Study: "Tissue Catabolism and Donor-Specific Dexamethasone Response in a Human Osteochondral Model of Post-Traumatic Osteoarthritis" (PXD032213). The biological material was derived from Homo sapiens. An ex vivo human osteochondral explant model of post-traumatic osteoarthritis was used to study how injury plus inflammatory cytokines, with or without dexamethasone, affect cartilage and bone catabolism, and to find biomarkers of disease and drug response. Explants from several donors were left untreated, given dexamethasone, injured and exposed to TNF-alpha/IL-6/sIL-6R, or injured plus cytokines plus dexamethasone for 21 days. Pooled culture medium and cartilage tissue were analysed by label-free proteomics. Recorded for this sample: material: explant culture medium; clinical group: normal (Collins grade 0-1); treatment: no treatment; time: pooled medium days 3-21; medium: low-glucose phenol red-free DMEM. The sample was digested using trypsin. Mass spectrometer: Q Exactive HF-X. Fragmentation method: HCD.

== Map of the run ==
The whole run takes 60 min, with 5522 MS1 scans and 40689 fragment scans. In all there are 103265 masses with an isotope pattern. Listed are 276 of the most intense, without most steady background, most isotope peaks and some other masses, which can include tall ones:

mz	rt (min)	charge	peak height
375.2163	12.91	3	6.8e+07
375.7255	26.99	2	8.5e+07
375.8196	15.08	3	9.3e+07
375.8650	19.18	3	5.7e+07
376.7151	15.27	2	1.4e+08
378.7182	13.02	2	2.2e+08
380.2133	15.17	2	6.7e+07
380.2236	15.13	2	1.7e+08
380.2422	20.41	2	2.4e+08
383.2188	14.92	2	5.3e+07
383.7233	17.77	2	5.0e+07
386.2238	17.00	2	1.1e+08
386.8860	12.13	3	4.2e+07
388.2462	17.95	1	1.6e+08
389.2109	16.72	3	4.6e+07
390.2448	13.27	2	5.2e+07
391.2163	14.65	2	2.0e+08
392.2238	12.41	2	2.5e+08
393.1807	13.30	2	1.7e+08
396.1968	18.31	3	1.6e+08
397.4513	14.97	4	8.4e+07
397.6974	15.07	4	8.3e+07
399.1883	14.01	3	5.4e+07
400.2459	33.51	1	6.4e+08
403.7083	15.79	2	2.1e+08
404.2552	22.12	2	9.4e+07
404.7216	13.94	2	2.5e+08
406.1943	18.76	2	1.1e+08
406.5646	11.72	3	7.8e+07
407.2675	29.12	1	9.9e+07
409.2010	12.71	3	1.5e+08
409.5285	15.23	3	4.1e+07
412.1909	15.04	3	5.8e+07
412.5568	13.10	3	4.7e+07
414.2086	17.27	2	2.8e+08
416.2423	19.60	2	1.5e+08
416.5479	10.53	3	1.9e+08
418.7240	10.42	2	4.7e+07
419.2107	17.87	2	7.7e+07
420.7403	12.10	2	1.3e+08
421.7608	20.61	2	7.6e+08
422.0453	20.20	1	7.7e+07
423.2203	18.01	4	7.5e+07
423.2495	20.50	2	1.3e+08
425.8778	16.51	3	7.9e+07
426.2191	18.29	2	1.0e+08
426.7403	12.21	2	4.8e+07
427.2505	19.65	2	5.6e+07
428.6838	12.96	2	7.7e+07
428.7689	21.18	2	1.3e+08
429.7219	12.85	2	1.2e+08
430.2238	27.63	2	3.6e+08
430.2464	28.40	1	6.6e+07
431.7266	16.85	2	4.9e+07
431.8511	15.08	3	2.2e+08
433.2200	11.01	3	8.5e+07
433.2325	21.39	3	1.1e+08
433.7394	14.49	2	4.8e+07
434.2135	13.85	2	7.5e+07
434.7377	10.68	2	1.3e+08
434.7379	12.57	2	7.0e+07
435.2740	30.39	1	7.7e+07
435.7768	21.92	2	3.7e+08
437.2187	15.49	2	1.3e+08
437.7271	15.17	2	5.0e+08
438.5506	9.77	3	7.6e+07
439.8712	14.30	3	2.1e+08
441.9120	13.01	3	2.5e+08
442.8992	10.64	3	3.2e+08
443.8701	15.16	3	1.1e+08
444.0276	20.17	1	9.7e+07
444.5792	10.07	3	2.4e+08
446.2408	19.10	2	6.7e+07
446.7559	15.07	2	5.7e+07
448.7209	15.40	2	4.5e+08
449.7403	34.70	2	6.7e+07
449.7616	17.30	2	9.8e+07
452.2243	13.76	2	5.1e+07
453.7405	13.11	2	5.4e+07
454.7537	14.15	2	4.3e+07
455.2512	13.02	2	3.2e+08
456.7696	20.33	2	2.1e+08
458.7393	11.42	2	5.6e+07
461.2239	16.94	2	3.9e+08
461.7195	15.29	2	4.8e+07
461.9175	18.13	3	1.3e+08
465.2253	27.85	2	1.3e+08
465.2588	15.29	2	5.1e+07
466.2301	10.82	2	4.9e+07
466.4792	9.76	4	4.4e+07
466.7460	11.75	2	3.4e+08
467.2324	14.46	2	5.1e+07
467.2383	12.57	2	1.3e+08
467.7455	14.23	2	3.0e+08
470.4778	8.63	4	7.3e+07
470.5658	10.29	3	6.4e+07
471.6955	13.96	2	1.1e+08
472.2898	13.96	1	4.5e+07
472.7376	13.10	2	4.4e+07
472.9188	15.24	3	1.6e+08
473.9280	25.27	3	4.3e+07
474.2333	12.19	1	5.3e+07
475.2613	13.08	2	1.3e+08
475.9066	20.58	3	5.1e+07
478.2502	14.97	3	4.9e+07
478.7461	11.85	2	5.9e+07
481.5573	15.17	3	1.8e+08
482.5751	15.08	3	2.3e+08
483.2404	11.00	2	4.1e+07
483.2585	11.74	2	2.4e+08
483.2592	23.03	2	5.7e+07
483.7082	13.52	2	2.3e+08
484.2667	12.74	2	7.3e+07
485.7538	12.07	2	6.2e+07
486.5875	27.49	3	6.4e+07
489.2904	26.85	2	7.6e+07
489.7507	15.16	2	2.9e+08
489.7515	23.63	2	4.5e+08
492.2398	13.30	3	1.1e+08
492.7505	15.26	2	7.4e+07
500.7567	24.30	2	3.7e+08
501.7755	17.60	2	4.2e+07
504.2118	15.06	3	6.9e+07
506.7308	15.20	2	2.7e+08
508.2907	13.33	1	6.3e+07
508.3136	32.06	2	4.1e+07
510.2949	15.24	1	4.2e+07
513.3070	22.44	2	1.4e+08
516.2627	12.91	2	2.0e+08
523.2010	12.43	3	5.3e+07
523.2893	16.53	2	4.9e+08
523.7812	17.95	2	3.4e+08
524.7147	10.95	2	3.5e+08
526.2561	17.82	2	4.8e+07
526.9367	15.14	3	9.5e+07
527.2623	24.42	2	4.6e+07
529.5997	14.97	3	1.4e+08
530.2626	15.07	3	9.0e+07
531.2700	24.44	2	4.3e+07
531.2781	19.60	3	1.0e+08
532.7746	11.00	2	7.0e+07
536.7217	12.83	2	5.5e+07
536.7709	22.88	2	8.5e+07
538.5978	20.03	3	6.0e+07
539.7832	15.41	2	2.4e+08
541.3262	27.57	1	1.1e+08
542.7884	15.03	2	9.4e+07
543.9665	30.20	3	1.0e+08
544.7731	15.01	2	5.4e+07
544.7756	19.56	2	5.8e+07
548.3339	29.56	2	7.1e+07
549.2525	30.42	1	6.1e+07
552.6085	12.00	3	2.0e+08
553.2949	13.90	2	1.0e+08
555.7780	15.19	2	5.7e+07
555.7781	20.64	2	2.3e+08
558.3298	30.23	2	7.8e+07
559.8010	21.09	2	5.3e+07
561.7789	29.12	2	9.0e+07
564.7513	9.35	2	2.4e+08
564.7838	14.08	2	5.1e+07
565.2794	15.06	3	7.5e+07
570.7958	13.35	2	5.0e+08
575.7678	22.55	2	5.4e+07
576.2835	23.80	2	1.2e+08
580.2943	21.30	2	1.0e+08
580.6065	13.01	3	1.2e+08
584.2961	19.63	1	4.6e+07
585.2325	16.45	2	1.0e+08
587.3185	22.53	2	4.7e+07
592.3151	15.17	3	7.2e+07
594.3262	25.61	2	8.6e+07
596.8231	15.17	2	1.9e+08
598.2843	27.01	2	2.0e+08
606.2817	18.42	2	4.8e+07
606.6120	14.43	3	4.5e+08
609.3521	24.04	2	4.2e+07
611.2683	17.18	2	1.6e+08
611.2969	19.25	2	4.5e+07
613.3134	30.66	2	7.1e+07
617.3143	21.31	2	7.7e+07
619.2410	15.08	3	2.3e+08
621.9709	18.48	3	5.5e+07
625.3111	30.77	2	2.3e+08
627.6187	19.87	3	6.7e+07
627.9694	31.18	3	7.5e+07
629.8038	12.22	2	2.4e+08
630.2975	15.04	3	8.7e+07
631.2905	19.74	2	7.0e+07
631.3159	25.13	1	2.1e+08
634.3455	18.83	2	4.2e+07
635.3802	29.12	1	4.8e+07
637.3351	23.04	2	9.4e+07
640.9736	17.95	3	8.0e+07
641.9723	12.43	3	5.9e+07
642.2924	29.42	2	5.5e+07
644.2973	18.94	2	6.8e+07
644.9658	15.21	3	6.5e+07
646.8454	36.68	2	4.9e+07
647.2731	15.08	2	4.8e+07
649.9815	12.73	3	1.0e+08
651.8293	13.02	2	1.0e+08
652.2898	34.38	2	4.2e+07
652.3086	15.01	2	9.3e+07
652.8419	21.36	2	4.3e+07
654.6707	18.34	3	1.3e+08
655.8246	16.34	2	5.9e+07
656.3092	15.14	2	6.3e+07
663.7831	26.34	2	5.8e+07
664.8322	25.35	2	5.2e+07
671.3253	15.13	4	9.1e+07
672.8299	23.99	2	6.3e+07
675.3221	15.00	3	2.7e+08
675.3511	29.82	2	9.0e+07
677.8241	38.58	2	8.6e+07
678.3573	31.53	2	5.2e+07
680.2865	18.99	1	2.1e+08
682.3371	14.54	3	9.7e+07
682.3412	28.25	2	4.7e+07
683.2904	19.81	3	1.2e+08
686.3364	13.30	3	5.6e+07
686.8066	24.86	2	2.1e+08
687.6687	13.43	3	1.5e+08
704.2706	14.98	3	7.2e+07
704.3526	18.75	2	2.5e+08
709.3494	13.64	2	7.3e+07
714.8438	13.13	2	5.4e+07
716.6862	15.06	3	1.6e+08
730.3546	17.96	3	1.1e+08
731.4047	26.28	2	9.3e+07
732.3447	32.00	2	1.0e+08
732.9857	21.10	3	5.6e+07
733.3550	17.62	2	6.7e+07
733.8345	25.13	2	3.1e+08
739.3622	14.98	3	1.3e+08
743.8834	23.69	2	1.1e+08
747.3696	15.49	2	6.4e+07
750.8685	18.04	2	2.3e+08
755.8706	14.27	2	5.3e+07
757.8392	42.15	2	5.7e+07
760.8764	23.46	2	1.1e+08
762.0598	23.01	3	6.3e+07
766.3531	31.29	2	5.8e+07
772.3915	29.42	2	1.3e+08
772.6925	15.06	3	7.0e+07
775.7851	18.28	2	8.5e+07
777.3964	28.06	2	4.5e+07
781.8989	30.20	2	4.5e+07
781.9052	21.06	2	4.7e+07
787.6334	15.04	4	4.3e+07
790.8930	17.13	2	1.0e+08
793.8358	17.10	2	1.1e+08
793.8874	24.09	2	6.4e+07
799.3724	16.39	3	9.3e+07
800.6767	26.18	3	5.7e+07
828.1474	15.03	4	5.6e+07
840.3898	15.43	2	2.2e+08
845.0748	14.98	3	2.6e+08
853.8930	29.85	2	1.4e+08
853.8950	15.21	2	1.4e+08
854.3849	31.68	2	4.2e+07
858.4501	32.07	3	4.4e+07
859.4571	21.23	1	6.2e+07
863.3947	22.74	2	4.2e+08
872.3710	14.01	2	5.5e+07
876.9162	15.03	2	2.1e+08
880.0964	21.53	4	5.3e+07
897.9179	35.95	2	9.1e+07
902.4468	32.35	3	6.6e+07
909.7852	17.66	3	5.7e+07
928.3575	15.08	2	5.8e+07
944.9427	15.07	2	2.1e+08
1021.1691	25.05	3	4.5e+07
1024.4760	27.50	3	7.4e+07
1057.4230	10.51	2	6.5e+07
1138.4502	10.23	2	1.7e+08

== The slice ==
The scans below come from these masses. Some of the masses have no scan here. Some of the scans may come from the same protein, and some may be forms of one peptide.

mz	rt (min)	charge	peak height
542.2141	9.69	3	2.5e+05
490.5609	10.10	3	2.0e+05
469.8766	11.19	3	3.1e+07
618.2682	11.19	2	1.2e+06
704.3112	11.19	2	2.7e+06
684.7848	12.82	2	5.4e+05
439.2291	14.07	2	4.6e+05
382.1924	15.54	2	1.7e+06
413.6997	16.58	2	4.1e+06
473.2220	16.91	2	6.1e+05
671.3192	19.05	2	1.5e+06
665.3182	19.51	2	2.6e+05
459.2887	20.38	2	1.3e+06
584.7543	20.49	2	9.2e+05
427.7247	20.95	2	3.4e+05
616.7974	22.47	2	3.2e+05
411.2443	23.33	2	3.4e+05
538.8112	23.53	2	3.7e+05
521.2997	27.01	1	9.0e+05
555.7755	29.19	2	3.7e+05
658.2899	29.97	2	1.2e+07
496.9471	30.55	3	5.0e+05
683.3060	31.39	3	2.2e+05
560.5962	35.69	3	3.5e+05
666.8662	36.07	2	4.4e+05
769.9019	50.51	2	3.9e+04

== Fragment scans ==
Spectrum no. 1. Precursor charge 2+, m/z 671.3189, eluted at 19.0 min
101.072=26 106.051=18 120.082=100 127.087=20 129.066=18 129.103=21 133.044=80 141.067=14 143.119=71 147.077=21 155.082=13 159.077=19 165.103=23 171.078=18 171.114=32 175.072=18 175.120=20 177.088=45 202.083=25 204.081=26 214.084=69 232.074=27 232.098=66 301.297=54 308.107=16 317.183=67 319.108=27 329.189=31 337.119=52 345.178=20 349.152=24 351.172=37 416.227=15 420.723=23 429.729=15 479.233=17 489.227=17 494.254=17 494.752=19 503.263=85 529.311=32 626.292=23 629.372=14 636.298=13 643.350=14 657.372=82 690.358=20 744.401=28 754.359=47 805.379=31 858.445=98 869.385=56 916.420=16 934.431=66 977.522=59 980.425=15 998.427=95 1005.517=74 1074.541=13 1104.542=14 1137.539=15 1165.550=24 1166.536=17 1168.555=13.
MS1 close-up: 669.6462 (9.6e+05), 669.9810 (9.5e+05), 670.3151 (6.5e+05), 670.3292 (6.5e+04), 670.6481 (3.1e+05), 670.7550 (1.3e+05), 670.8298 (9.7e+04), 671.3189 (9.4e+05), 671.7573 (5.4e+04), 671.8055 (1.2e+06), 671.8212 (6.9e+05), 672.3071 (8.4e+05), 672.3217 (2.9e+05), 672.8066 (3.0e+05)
Candidate sequences:
#1 RTGTLQSNFC[+57.0215]AS, probability 0.99
Identified fragments: 120.08 -> imm(F), 858.45 -> b8, 503.26 -> b9++, 657.37 -> b6, 133.04 -> imm(C(cam)), 1005.52 -> b9, 977.52 -> a9, 337.12 -> y3, 177.09 -> y2, 529.31 -> b5, 329.19 -> b6++, 744.40 -> b7, 319.11 -> y3-H2O, 101.07 -> imm(Q), 349.15 -> internal SNF, 1165.55 -> b10, 420.72 -> b8-H2O++, 494.75 -> b9-NH3++, 159.08 -> y2-H2O, 106.05 -> y1, 494.25 -> b9-H2O++, 429.73 -> b8++, 416.23 -> b4, 629.37 -> a6

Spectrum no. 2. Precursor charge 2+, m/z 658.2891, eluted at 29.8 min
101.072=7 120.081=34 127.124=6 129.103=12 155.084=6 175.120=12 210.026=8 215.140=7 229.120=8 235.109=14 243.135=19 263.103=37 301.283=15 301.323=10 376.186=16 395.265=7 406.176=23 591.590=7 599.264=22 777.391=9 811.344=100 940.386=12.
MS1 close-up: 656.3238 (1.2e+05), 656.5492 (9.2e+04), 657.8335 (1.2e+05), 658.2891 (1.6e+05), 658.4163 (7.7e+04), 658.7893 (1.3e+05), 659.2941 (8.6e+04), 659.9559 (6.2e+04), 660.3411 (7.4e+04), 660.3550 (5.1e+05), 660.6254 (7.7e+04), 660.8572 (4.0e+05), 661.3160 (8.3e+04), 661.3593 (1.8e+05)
Candidate sequences:
#1 FDLEPDTYC[+57.0215]R, probability 0.99
Identified fragments: 811.34 -> y6, 263.10 -> b2, 120.08 -> imm(F), 406.18 -> y6++, 599.26 -> y4, 243.14 -> internal LE, 376.19 -> b3, 235.11 -> a2, 940.39 -> y7, 175.12 -> y1, 229.12 -> internal DL, 215.14 -> internal LE-CO

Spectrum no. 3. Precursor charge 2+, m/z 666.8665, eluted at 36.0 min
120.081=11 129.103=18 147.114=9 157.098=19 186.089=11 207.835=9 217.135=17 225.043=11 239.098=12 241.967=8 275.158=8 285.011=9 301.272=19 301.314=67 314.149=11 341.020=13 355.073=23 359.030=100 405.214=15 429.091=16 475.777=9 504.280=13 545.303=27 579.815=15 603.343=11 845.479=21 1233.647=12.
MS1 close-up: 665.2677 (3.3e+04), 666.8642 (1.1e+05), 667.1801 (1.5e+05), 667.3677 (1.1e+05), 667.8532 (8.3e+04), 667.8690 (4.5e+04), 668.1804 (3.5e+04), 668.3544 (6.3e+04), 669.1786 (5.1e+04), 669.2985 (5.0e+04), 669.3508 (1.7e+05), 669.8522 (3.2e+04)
Candidate sequences:
#1 VGSPFELVVSGNK, probability 0.99
Identified fragments: 545.30 -> y10++, 845.48 -> y8, 157.10 -> b2, 129.10 -> a2, 579.82 -> y11-H2O++, 405.21 -> y4, 504.28 -> y5, 1233.65 -> y12, 603.34 -> y6, 120.08 -> imm(F), 147.11 -> y1

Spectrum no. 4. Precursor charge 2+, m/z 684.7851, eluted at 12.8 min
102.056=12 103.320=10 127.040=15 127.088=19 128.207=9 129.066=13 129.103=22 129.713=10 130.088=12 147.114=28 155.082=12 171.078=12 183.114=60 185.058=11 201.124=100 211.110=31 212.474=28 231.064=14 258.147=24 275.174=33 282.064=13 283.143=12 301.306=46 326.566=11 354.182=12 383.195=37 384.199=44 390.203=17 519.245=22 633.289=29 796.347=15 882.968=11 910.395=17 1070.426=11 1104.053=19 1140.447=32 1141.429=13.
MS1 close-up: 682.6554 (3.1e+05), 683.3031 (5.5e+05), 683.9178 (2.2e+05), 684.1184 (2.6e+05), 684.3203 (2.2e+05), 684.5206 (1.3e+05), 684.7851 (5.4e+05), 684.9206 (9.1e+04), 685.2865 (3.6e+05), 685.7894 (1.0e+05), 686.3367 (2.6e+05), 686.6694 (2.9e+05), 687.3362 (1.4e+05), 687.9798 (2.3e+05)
Candidate sequences:
#1 EVDDNYNEDQK, probability 0.99
Identified fragments: 201.12 -> a2, 275.17 -> y2, 1140.45 -> y9, 211.11 -> b2-H2O, 633.29 -> y5, 147.11 -> y1, 258.15 -> y2-NH3, 129.10 -> y1-H2O, 519.25 -> y4, 390.20 -> y3, 910.40 -> y7, 796.35 -> y6, 231.06 -> internal DD, 102.06 -> a1, 130.09 -> y1-NH3

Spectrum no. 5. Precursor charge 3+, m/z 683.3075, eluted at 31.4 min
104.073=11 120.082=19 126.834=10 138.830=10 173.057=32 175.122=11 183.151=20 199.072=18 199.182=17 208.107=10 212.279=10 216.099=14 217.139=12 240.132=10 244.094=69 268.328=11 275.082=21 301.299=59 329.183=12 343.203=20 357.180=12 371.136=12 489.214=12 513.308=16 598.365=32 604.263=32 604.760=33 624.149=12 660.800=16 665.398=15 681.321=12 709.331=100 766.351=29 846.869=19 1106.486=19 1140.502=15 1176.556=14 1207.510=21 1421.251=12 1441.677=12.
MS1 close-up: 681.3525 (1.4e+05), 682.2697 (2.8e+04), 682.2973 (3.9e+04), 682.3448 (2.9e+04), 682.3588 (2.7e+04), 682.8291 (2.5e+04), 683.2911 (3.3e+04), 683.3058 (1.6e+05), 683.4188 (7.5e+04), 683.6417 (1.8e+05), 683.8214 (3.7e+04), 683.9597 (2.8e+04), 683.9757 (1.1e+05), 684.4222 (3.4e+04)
Candidate sequences:
#1 N[+0.9840]GALC[+57.0215]NPITGAC[+57.0215]HC[+57.0215]AAGFR, probability 0.98
Identified fragments: 709.33 -> y13++, 244.09 -> b3, 604.76 -> y11++ 13C, 604.26 -> y11++, 173.06 -> b2, 766.35 -> y14++, 275.08 -> internal C[+57.0215]N, 1207.51 -> y11, 343.20 -> internal ITGA, 120.08 -> imm(F), 1106.49 -> y10, 660.80 -> y12++, 216.10 -> a3, 681.32 -> y6, 329.18 -> a4, 357.18 -> b4, 175.12 -> y1

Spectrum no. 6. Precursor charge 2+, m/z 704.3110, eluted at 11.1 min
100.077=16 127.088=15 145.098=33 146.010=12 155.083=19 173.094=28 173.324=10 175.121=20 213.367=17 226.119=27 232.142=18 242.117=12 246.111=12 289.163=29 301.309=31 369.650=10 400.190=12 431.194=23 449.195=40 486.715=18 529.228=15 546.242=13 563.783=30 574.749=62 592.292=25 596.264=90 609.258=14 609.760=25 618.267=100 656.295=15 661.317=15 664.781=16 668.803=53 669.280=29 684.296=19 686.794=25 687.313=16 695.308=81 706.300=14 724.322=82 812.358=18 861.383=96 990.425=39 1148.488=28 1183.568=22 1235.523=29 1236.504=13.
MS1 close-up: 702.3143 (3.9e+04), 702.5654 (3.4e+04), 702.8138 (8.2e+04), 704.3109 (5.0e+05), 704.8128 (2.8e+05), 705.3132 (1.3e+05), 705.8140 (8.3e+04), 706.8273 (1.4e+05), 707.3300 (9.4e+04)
Candidate sequences:
#1 ATSGTEHQFC[+57.0215]GGR, probability 0.99
Identified fragments: 618.27 -> y11++, 861.38 -> y7, 596.26 -> y5, 724.32 -> y6, 695.31 -> parent-H2O++, 574.75 -> y10++, 449.20 -> y4, 990.43 -> y8, 145.10 -> a2, 1235.52 -> y11, 289.16 -> y3, 173.09 -> b2, 1148.49 -> y10, 609.76 -> y11-NH3++, 431.19 -> y7++, 175.12 -> y1, 155.08 -> b2-H2O, 684.30 -> b7, 232.14 -> y2, 812.36 -> b8, 486.72 -> y8-H2O++, 529.23 -> b6-H2O, 609.26 -> y11-H2O++, 546.24 -> y9++, 242.12 -> b3-H2O, 246.11 -> internal TSG, 400.19 -> b5-H2O

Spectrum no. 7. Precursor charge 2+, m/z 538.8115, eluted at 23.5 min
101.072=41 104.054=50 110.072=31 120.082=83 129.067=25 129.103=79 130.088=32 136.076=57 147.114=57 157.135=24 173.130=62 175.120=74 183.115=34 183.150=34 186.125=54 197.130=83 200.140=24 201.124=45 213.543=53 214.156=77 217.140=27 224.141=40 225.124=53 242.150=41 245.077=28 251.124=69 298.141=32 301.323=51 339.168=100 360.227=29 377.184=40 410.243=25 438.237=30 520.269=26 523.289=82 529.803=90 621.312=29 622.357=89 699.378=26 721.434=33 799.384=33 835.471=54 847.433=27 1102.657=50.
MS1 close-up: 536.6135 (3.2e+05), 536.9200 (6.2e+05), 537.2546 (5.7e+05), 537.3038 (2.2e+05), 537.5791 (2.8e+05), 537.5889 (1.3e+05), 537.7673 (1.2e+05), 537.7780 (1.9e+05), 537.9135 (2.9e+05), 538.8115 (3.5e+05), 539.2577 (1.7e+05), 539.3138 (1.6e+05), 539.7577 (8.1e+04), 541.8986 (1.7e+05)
Candidate sequences:
#1 QLNVVYNVK, probability 0.99
Identified fragments: 339.17 -> b3-NH3, 529.80 -> parent-H2O++, 622.36 -> y5, 523.29 -> y4, 129.10 -> y1-H2O, 214.16 -> a2, 136.08 -> imm(Y), 147.11 -> y1, 835.47 -> y7, 225.12 -> b2-NH3, 101.07 -> a1, 242.15 -> b2, 377.18 -> internal VYN, 224.14 -> b2-H2O, 721.43 -> y6, 130.09 -> y1-NH3, 438.24 -> b4-NH3, 360.23 -> y3, 699.38 -> b6-H2O

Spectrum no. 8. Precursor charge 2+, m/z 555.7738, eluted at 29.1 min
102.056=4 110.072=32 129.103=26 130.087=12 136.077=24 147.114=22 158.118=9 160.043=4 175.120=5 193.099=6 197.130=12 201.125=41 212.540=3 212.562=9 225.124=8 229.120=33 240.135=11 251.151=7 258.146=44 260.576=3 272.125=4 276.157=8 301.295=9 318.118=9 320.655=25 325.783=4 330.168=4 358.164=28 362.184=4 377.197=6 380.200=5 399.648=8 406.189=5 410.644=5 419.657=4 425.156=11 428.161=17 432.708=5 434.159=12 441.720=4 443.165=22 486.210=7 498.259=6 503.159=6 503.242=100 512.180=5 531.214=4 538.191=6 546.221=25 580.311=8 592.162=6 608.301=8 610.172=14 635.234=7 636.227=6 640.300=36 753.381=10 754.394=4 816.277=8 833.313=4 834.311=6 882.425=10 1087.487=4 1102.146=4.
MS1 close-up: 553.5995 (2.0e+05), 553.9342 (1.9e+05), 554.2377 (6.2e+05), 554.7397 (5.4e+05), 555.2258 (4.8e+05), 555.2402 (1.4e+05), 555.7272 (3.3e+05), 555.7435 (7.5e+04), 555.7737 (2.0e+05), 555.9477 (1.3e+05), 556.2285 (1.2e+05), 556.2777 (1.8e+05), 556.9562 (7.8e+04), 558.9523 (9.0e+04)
Candidate sequences:
#1 DLELHPAC[+57.0215]R, probability 0.99
Identified fragments: 503.24 -> y4, 201.13 -> a2, 640.30 -> y5, 229.12 -> b2, 110.07 -> imm(H), 358.16 -> b3, 320.66 -> y5++, 753.38 -> y6, 882.43 -> y7, 608.30 -> b5, 580.31 -> a5, 486.21 -> y4-NH3, 251.15 -> internal LH, 498.26 -> y8++, 377.20 -> y6++, 175.12 -> y1, 406.19 -> y3, 432.71 -> y7-H2O++, 441.72 -> y7++, 102.06 -> imm(E), 330.17 -> a3

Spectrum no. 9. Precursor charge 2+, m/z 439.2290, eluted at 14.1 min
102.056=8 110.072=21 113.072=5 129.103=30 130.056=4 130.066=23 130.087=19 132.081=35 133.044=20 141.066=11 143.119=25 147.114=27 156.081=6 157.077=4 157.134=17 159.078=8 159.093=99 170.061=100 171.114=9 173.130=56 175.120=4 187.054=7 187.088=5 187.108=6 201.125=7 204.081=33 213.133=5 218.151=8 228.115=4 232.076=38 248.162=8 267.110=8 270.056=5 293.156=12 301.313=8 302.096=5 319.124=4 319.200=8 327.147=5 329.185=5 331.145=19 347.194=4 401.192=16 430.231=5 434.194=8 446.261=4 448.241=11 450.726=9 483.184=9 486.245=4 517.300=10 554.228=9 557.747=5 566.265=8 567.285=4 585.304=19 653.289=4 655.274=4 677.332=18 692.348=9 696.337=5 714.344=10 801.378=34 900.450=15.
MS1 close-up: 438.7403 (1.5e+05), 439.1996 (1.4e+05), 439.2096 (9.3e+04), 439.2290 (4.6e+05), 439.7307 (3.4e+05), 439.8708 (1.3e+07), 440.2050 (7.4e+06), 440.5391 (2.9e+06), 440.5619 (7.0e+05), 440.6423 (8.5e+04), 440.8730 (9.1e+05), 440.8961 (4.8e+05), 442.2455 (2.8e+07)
Candidate sequences:
#1 SLC[+57.0215]AVEAK, probability 0.99
Identified fragments: 173.13 -> a2, 129.10 -> y1-H2O, 147.11 -> y1, 133.04 -> imm(C(cam)), 130.09 -> y1-NH3, 677.33 -> y6, 517.30 -> y5, 102.06 -> imm(E), 218.15 -> y2, 201.13 -> b2, 329.19 -> y3-H2O, 347.19 -> y3, 446.26 -> y4
Probably mixed in: WC[+57.0215]AVSEHEATK (3+, m/z 439.87): 248.16 -> y2, 319.20 -> y3, 448.24 -> y4, 585.30 -> y5, 714.34 -> y6, 801.38 -> y7, 900.45 -> y8

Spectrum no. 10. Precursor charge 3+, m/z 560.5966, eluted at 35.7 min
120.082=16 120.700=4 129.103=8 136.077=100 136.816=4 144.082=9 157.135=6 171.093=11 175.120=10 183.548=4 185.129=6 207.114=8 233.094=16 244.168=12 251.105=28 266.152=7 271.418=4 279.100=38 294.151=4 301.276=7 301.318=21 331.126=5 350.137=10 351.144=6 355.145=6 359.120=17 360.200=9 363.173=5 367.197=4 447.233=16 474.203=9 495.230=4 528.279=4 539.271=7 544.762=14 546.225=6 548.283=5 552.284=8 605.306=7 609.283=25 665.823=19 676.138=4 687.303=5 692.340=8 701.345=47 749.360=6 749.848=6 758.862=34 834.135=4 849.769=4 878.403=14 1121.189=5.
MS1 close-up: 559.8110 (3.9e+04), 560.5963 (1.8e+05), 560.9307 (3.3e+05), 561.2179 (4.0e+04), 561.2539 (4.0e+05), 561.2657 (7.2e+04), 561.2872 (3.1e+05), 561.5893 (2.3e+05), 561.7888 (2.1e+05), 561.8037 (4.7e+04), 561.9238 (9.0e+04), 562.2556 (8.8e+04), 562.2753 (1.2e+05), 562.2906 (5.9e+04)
Candidate sequences: none found

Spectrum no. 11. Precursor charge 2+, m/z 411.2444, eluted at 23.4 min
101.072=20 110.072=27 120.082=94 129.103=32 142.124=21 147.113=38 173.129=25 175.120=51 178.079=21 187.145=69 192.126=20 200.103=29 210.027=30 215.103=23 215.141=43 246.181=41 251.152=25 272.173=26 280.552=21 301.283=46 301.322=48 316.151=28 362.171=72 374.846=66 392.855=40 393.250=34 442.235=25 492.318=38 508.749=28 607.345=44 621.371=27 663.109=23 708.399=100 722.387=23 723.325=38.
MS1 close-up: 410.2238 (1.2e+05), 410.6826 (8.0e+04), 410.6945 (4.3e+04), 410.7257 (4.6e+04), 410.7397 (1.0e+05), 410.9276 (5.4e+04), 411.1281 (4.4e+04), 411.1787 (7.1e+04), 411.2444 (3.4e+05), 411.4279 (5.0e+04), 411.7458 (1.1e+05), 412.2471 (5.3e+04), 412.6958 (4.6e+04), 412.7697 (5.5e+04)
Candidate sequences:
#1 ITDVFVK, probability 0.99
Identified fragments: 708.40 -> y6, 120.08 -> imm(F), 362.17 -> internal DVF, 187.15 -> a2, 607.35 -> y5, 215.14 -> b2, 246.18 -> y2, 147.11 -> y1, 492.32 -> y4, 393.25 -> y3, 129.10 -> y1-H2O, 316.15 -> internal TDV

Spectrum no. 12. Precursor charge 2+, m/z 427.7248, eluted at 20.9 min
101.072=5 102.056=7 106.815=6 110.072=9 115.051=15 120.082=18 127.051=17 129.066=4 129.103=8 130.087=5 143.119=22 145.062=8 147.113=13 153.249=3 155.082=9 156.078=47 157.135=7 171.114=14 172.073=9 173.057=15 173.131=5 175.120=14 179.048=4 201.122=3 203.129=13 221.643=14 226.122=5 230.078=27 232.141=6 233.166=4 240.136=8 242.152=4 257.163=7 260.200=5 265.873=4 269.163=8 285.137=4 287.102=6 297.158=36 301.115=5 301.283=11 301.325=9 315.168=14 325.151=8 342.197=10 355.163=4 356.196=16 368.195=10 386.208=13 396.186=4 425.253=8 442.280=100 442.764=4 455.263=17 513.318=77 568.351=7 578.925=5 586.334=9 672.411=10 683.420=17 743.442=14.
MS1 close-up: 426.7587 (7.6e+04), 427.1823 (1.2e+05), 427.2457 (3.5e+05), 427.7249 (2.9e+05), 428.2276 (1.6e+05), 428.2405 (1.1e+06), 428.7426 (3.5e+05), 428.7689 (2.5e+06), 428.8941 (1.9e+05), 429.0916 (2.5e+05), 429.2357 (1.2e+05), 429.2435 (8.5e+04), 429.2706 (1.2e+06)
Candidate sequences:
#1 GGGDLVSIH, probability 0.99
Identified fragments: 156.08 -> y1, 455.26 -> y4, 356.20 -> y3, 115.05 -> b2, 342.20 -> y6++, 172.07 -> b3, 110.07 -> imm(H), 269.16 -> y2, 568.35 -> y5, 287.10 -> b4

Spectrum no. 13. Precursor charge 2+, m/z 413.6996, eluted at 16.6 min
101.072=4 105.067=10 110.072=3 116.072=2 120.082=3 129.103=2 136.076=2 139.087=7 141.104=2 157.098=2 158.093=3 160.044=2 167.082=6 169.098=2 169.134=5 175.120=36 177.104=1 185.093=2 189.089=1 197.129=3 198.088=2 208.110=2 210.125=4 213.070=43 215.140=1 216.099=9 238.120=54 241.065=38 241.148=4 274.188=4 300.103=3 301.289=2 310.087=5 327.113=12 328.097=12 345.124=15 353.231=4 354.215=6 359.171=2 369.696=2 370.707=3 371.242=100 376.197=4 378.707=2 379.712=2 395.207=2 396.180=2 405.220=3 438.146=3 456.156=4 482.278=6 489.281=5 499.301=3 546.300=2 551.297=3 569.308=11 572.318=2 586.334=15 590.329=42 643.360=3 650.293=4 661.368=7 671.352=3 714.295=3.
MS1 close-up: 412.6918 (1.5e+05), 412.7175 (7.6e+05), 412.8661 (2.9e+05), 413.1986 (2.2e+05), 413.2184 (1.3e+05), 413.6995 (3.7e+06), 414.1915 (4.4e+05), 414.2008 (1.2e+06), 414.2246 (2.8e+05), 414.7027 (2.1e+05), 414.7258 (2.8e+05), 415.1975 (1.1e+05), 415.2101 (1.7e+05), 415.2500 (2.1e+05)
Candidate sequences:
#1 C[+39.9949]PSQPVR, probability 0.75
Identified fragments: 371.24 -> y3, 213.07 -> a2, 241.07 -> b2, 175.12 -> y1, 586.33 -> y5, 328.10 -> b3, 569.31 -> y5-NH3, 216.10 -> internal SQ, 482.28 -> y4-NH3, 354.22 -> y3-NH3, 167.08 -> internal PS-H2O, 310.09 -> b3-H2O, 169.13 -> internal PV-CO, 101.07 -> imm(Q), 274.19 -> y2, 353.23 -> y3-H2O, 456.16 -> b4, 499.30 -> y4, 438.15 -> b4-H2O, 197.13 -> internal PV, 300.10 -> a3, 158.09 -> y1-NH3, 185.09 -> internal PS, 157.10 -> internal PS-CO, 198.09 -> internal SQ-H2O

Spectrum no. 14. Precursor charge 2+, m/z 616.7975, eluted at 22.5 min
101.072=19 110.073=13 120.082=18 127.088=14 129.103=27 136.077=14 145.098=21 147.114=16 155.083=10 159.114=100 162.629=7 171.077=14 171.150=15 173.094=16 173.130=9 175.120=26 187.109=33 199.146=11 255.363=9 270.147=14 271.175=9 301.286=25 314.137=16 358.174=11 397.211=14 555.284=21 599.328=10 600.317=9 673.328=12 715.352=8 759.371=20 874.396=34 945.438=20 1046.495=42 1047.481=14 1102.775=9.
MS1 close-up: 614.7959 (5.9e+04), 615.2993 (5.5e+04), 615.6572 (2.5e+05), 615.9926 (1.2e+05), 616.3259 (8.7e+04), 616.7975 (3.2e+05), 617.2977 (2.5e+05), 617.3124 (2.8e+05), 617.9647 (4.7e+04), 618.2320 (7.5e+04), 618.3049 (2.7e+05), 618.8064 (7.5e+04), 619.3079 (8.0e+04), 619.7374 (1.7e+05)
Candidate sequences:
#1 SVTADGFSASYK, probability 0.99
Identified fragments: 159.11 -> a2, 1046.50 -> y10, 874.40 -> y8, 187.11 -> b2, 129.10 -> y1-H2O, 145.10 -> internal TA-CO, 555.28 -> y5, 759.37 -> y7, 945.44 -> y9, 120.08 -> imm(F), 147.11 -> y1, 173.09 -> internal TA, 397.21 -> y3, 136.08 -> imm(Y), 270.15 -> b3-H2O, 155.08 -> internal TA-H2O

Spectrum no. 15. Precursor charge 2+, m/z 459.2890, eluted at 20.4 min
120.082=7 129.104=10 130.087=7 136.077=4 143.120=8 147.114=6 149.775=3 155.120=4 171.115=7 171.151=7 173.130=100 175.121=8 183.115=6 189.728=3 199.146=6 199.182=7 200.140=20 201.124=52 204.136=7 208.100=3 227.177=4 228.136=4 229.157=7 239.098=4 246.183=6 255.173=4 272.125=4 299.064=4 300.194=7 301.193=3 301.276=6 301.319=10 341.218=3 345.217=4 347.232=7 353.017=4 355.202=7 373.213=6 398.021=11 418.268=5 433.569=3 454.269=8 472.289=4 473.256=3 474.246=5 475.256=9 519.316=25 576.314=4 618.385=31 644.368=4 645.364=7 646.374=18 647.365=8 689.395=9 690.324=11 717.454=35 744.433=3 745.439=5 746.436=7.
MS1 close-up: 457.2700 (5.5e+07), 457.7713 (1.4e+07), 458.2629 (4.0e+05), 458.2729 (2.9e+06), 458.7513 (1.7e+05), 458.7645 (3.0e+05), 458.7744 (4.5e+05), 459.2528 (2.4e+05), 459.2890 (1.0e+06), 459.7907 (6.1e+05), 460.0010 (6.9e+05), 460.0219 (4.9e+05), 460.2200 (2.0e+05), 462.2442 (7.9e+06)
Candidate sequences:
#1 SLVVTATVK, probability 0.99
Identified fragments: 173.13 -> a2, 201.12 -> b2, 717.45 -> y7, 618.39 -> y6, 519.32 -> y5, 129.10 -> y1-H2O, 300.19 -> b3, 229.16 -> y2-NH3, 171.15 -> internal VV-CO, 347.23 -> y3, 130.09 -> y1-NH3, 183.12 -> b2-H2O, 147.11 -> y1, 246.18 -> y2, 373.21 -> internal VTAT, 199.15 -> internal VV, 418.27 -> y4

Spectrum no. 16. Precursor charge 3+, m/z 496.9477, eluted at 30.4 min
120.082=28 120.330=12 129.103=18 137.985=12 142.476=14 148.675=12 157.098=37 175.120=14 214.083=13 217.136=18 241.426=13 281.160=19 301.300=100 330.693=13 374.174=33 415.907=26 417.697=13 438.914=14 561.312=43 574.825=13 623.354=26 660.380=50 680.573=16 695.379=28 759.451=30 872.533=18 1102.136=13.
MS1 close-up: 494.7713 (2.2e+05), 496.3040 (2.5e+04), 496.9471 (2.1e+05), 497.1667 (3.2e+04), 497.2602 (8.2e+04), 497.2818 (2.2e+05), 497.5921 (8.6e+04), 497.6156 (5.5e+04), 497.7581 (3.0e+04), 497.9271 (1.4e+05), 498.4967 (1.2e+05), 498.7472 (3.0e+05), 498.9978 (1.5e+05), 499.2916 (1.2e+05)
Compared with scan 3, the neutral mass is about 156.10 Da heavier. The peaks in common include scan 3's b2. Shifted by that mass, divided by the ion's charge: scan 3's y4 to 561.31 (y5 here), y5 to 660.38 (y6 here), y6 to 759.45 (y7 here), y10++ to 623.35 (y11++ here).
Candidate sequences:
#1 VGSPFELVVSGNKR, probability 0.99
Identified fragments: 660.38 -> y6, 561.31 -> y5, 157.10 -> b2, 374.17 -> internal PFE, 759.45 -> y7, 695.38 -> y13++, 120.08 -> imm(F), 623.35 -> y11++, 415.91 -> y11+++, 281.16 -> y5++, 129.10 -> a2, 872.53 -> y8, 175.12 -> y1, 574.83 -> y10++, 330.69 -> y6++

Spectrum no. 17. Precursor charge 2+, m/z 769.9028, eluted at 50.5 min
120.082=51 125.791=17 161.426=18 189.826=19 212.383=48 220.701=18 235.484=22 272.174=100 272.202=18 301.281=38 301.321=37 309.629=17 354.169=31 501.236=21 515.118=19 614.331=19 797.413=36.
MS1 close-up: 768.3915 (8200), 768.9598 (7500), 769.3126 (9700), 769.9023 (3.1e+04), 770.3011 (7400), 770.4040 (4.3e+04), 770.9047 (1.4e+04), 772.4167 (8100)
Candidate sequences:
#1 [-17.0265]-QLEFLQPLAEDPR, probability 0.90
Identified fragments: 272.17 -> y2, 120.08 -> imm(F), 797.41 -> y7, 354.17 -> b3, 501.24 -> b4

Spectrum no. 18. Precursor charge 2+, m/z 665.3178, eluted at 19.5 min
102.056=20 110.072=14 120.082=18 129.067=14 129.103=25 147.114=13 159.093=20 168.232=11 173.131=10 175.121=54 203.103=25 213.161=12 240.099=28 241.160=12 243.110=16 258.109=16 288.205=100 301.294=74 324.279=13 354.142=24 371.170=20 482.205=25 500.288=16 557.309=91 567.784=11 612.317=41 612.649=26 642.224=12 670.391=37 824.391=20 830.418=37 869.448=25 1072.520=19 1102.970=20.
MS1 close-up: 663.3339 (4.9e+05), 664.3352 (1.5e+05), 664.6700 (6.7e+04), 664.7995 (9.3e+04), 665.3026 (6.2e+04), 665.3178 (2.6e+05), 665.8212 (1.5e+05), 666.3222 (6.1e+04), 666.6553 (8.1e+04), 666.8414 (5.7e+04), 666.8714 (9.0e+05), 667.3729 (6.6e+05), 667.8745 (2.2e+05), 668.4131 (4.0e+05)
Candidate sequences:
#1 EQNQC[+57.0215]LGPDIR, probability 0.99
Identified fragments: 288.21 -> y2, 557.31 -> y5, 175.12 -> y1, 670.39 -> y6, 830.42 -> y7, 240.10 -> b2-H2O, 482.21 -> b4-H2O, 354.14 -> b3-H2O, 371.17 -> internal QNQ, 102.06 -> a1, 1072.52 -> y9, 258.11 -> b2, 243.11 -> internal QN, 500.29 -> y4, 642.22 -> b5-H2O

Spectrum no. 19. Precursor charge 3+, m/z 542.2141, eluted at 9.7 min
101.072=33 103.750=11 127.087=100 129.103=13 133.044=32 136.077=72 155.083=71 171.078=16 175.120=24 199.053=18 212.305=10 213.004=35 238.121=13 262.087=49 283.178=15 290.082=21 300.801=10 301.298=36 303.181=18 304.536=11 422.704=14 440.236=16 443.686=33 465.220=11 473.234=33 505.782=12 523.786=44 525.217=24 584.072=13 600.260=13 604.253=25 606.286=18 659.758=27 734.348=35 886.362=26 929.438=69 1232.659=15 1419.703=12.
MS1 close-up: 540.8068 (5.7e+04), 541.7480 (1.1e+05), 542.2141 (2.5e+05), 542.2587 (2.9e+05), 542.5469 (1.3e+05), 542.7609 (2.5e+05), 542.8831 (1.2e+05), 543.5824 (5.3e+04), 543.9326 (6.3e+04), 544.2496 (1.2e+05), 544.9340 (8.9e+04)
Candidate sequences:
#1 C[+57.0215]EQGTYGNDC[+57.0215]HQR, probability 0.99
Identified fragments: 136.08 -> imm(Y), 262.09 -> a2, 101.07 -> imm(Q), 443.69 -> y7++, 133.04 -> a1, 886.36 -> y7, 604.25 -> y10++, 525.22 -> y8++, 175.12 -> y1, 290.08 -> b2, 303.18 -> y2, 440.24 -> y3

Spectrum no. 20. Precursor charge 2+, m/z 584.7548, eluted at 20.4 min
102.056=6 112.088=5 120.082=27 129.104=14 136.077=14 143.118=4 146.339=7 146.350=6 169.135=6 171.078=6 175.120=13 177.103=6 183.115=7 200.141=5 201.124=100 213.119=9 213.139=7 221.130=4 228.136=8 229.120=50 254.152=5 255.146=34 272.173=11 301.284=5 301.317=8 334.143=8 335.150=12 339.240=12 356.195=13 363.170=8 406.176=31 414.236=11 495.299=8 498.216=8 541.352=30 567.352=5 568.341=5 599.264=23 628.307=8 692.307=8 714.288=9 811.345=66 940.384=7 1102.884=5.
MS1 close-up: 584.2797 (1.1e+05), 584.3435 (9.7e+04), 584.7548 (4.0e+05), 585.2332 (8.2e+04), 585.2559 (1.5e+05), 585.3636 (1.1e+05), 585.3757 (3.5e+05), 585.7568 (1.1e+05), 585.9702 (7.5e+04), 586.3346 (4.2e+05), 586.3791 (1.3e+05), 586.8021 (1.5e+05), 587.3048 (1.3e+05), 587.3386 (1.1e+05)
Compared with scan 2, this peptide measures about 147.07 Da lighter. Recurring here: scan 2's y1, y4, y6, y6++ and y7. Shifted by that mass: that scan's b3 to 229.12 (b2 here).
Candidate sequences:
#1 DLEPDTYC[+57.0215]R, probability 0.99
Identified fragments: 201.12 -> a2, 811.35 -> y6, 229.12 -> b2, 406.18 -> y6++, 599.26 -> y4, 136.08 -> imm(Y), 175.12 -> y1, 335.15 -> y2, 714.29 -> y5, 498.22 -> y3, 940.38 -> y7, 102.06 -> imm(E), 112.09 -> imm(R-NH3)

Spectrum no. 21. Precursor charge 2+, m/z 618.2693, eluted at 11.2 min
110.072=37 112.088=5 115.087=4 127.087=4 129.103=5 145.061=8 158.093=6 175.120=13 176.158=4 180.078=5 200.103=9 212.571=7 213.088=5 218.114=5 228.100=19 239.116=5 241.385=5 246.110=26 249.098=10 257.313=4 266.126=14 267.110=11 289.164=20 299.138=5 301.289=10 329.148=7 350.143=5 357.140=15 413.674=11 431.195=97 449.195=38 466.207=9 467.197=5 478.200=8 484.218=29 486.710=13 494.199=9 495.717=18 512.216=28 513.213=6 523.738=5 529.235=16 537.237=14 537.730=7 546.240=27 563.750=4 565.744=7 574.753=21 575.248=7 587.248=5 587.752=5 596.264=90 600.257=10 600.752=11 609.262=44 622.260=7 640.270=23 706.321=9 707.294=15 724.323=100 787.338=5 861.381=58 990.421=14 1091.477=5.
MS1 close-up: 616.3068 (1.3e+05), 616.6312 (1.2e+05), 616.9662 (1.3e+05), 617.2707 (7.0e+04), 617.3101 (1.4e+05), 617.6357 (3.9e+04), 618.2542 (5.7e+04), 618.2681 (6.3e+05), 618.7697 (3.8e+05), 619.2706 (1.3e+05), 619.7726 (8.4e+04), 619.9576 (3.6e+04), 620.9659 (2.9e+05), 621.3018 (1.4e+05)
Relative to scan 6, the neutral mass is about 172.08 Da lighter. The two peak together, so the shorter may have broken off the longer in the ion source. Recurring here: scan 6's y4, y5, y6, y7, y7++, y8, y9++ and y10++. Shifted by that mass: scan 6's b7 to 512.22 (b5 here), b8 to 640.27 (b6 here).
Candidate sequences:
#1 SGTEHQFC[+57.0215]GGR, probability 0.99
Identified fragments: 724.32 -> y6, 431.20 -> y7++, 596.26 -> y5, 861.38 -> y7, 609.26 -> parent-H2O++, 449.20 -> y4, 110.07 -> imm(H), 484.22 -> a5, 512.22 -> b5, 546.24 -> y9++, 246.11 -> b3, 640.27 -> b6, 574.75 -> y10++, 289.16 -> y3, 228.10 -> b3-H2O, 495.72 -> y8++, 357.14 -> b4-H2O, 707.29 -> y6-NH3, 537.24 -> y9-H2O++, 990.42 -> y8, 266.13 -> internal HQ, 486.71 -> y8-H2O++, 175.12 -> y1, 267.11 -> internal EH, 249.10 -> internal EH-H2O, 494.20 -> b5-H2O, 145.06 -> b2, 537.73 -> y9-NH3++, 565.74 -> y10-H2O++, 622.26 -> b6-H2O, 158.09 -> y1-NH3, 239.12 -> internal EH-CO, 787.34 -> b7, 218.11 -> a3, 1091.48 -> y9, 112.09 -> imm(R-NH3)

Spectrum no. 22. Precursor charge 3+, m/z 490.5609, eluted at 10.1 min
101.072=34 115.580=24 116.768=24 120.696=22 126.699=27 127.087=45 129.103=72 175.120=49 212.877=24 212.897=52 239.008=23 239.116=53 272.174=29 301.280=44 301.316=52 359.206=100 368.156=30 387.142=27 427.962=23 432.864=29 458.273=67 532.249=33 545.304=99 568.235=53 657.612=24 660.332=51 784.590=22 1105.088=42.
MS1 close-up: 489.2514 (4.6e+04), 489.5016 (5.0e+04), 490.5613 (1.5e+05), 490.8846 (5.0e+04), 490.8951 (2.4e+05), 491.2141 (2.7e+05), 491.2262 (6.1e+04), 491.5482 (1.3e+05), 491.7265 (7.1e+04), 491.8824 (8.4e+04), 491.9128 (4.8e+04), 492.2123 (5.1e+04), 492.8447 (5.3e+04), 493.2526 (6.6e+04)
Candidate sequences:
#1 THEAEQNDSVSPR, probability 0.99
Identified fragments: 359.21 -> y3, 545.30 -> y5, 458.27 -> y4, 239.12 -> b2, 568.24 -> b5, 660.33 -> y6, 175.12 -> y1, 101.07 -> imm(Q), 368.16 -> b3, 272.17 -> y2

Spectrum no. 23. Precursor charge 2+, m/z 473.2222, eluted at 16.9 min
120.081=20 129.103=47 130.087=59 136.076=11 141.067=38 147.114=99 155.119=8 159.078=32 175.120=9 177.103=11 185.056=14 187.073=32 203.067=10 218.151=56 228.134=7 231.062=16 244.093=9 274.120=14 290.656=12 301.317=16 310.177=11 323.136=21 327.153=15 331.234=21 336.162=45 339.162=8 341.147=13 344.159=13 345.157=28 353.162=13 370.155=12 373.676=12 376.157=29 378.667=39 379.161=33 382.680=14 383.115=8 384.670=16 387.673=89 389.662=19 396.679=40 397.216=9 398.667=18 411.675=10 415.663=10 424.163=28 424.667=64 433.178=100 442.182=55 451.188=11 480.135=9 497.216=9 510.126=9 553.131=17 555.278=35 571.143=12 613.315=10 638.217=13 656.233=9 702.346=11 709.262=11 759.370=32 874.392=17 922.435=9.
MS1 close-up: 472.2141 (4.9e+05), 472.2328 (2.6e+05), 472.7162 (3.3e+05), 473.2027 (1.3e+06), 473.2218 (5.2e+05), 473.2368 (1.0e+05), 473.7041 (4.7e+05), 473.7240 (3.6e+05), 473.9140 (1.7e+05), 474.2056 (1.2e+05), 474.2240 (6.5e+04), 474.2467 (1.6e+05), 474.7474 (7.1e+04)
Against scan 14, the neutral mass is about 287.15 Da lighter. Shared peaks include scan 14's y1, y5, y7 and y8.
Candidate sequences:
#1 ADGFSASYK, probability 0.99
Identified fragments: 147.11 -> y1, 130.09 -> y1-NH3, 129.10 -> y1-H2O, 555.28 -> y5, 759.37 -> y7, 159.08 -> a2, 187.07 -> b2, 120.08 -> imm(F), 874.39 -> y8, 136.08 -> imm(Y), 310.18 -> y2, 702.35 -> y6, 244.09 -> b3

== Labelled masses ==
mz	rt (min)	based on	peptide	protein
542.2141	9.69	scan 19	C[+57.0215]EQGTYGNDC[+57.0215]HQR	MEGF10
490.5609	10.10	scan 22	THEAEQNDSVSPR	STC1
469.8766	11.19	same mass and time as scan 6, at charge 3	ATSGTEHQFC[+57.0215]GGR	PCOLCE
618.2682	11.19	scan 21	SGTEHQFC[+57.0215]GGR	PCOLCE
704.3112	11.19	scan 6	ATSGTEHQFC[+57.0215]GGR	PCOLCE
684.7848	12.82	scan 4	EVDDNYNEDQK	NDNF
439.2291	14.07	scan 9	SLC[+57.0215]AVEAK	NDNF
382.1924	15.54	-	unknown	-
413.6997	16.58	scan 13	C[+39.9949]PSQPVR (uncertain)	PCOLCE, if the peptide is right
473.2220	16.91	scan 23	ADGFSASYK	PCOLCE
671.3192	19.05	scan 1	RTGTLQSNFC[+57.0215]AS	PCOLCE
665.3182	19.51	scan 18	EQNQC[+57.0215]LGPDIR	NDNF
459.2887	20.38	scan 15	SLVVTATVK	PCOLCE
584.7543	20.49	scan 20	DLEPDTYC[+57.0215]R	PCOLCE
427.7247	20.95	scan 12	GGGDLVSIH	MRC2
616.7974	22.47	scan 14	SVTADGFSASYK	PCOLCE
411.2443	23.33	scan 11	ITDVFVK	NDNF
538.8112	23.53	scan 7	QLNVVYNVK	CD109
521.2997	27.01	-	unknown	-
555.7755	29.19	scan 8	DLELHPAC[+57.0215]R	PCOLCE
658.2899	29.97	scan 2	FDLEPDTYC[+57.0215]R	PCOLCE
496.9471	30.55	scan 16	VGSPFELVVSGNKR	CD109
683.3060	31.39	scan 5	N[+0.9840]GALC[+57.0215]NPITGAC[+57.0215]HC[+57.0215]AAGFR	MEGF10
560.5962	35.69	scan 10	unknown	-
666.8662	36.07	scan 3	VGSPFELVVSGNK	CD109
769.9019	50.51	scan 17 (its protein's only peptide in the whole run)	[-17.0265]-QLEFLQPLAEDPR	CHST3 (rests on one peptide)

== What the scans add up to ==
- Scans 1, 2, 6, 8, 14, 15, 20, 21 and 23: 9 peptides of Procollagen C-endopeptidase enhancer 1 (PCOLCE, Q15113). These scans cover residues 83-91, 150-162, 205-214, 260-271 and 324-344 of its 449 residues. Scan 13 may belong here too.
- Scans 3, 7 and 16: 3 peptides of CD109 antigen (CD109, Q6YHK3). These scans cover residues 479-492 and 1256-1264 of its 1445 residues.
- Scans 4, 9, 11 and 18: 4 peptides of Protein NDNF (NDNF, Q8TB73). These scans cover residues 223-230, 350-356, 484-494 and 497-507 of its 568 residues.
- Scans 5 and 19: 2 peptides of Multiple epidermal growth factor-like domains protein 10 (MEGF10, Q96KG7). These scans cover residues 156-174 and 182-194 of its 1140 residues.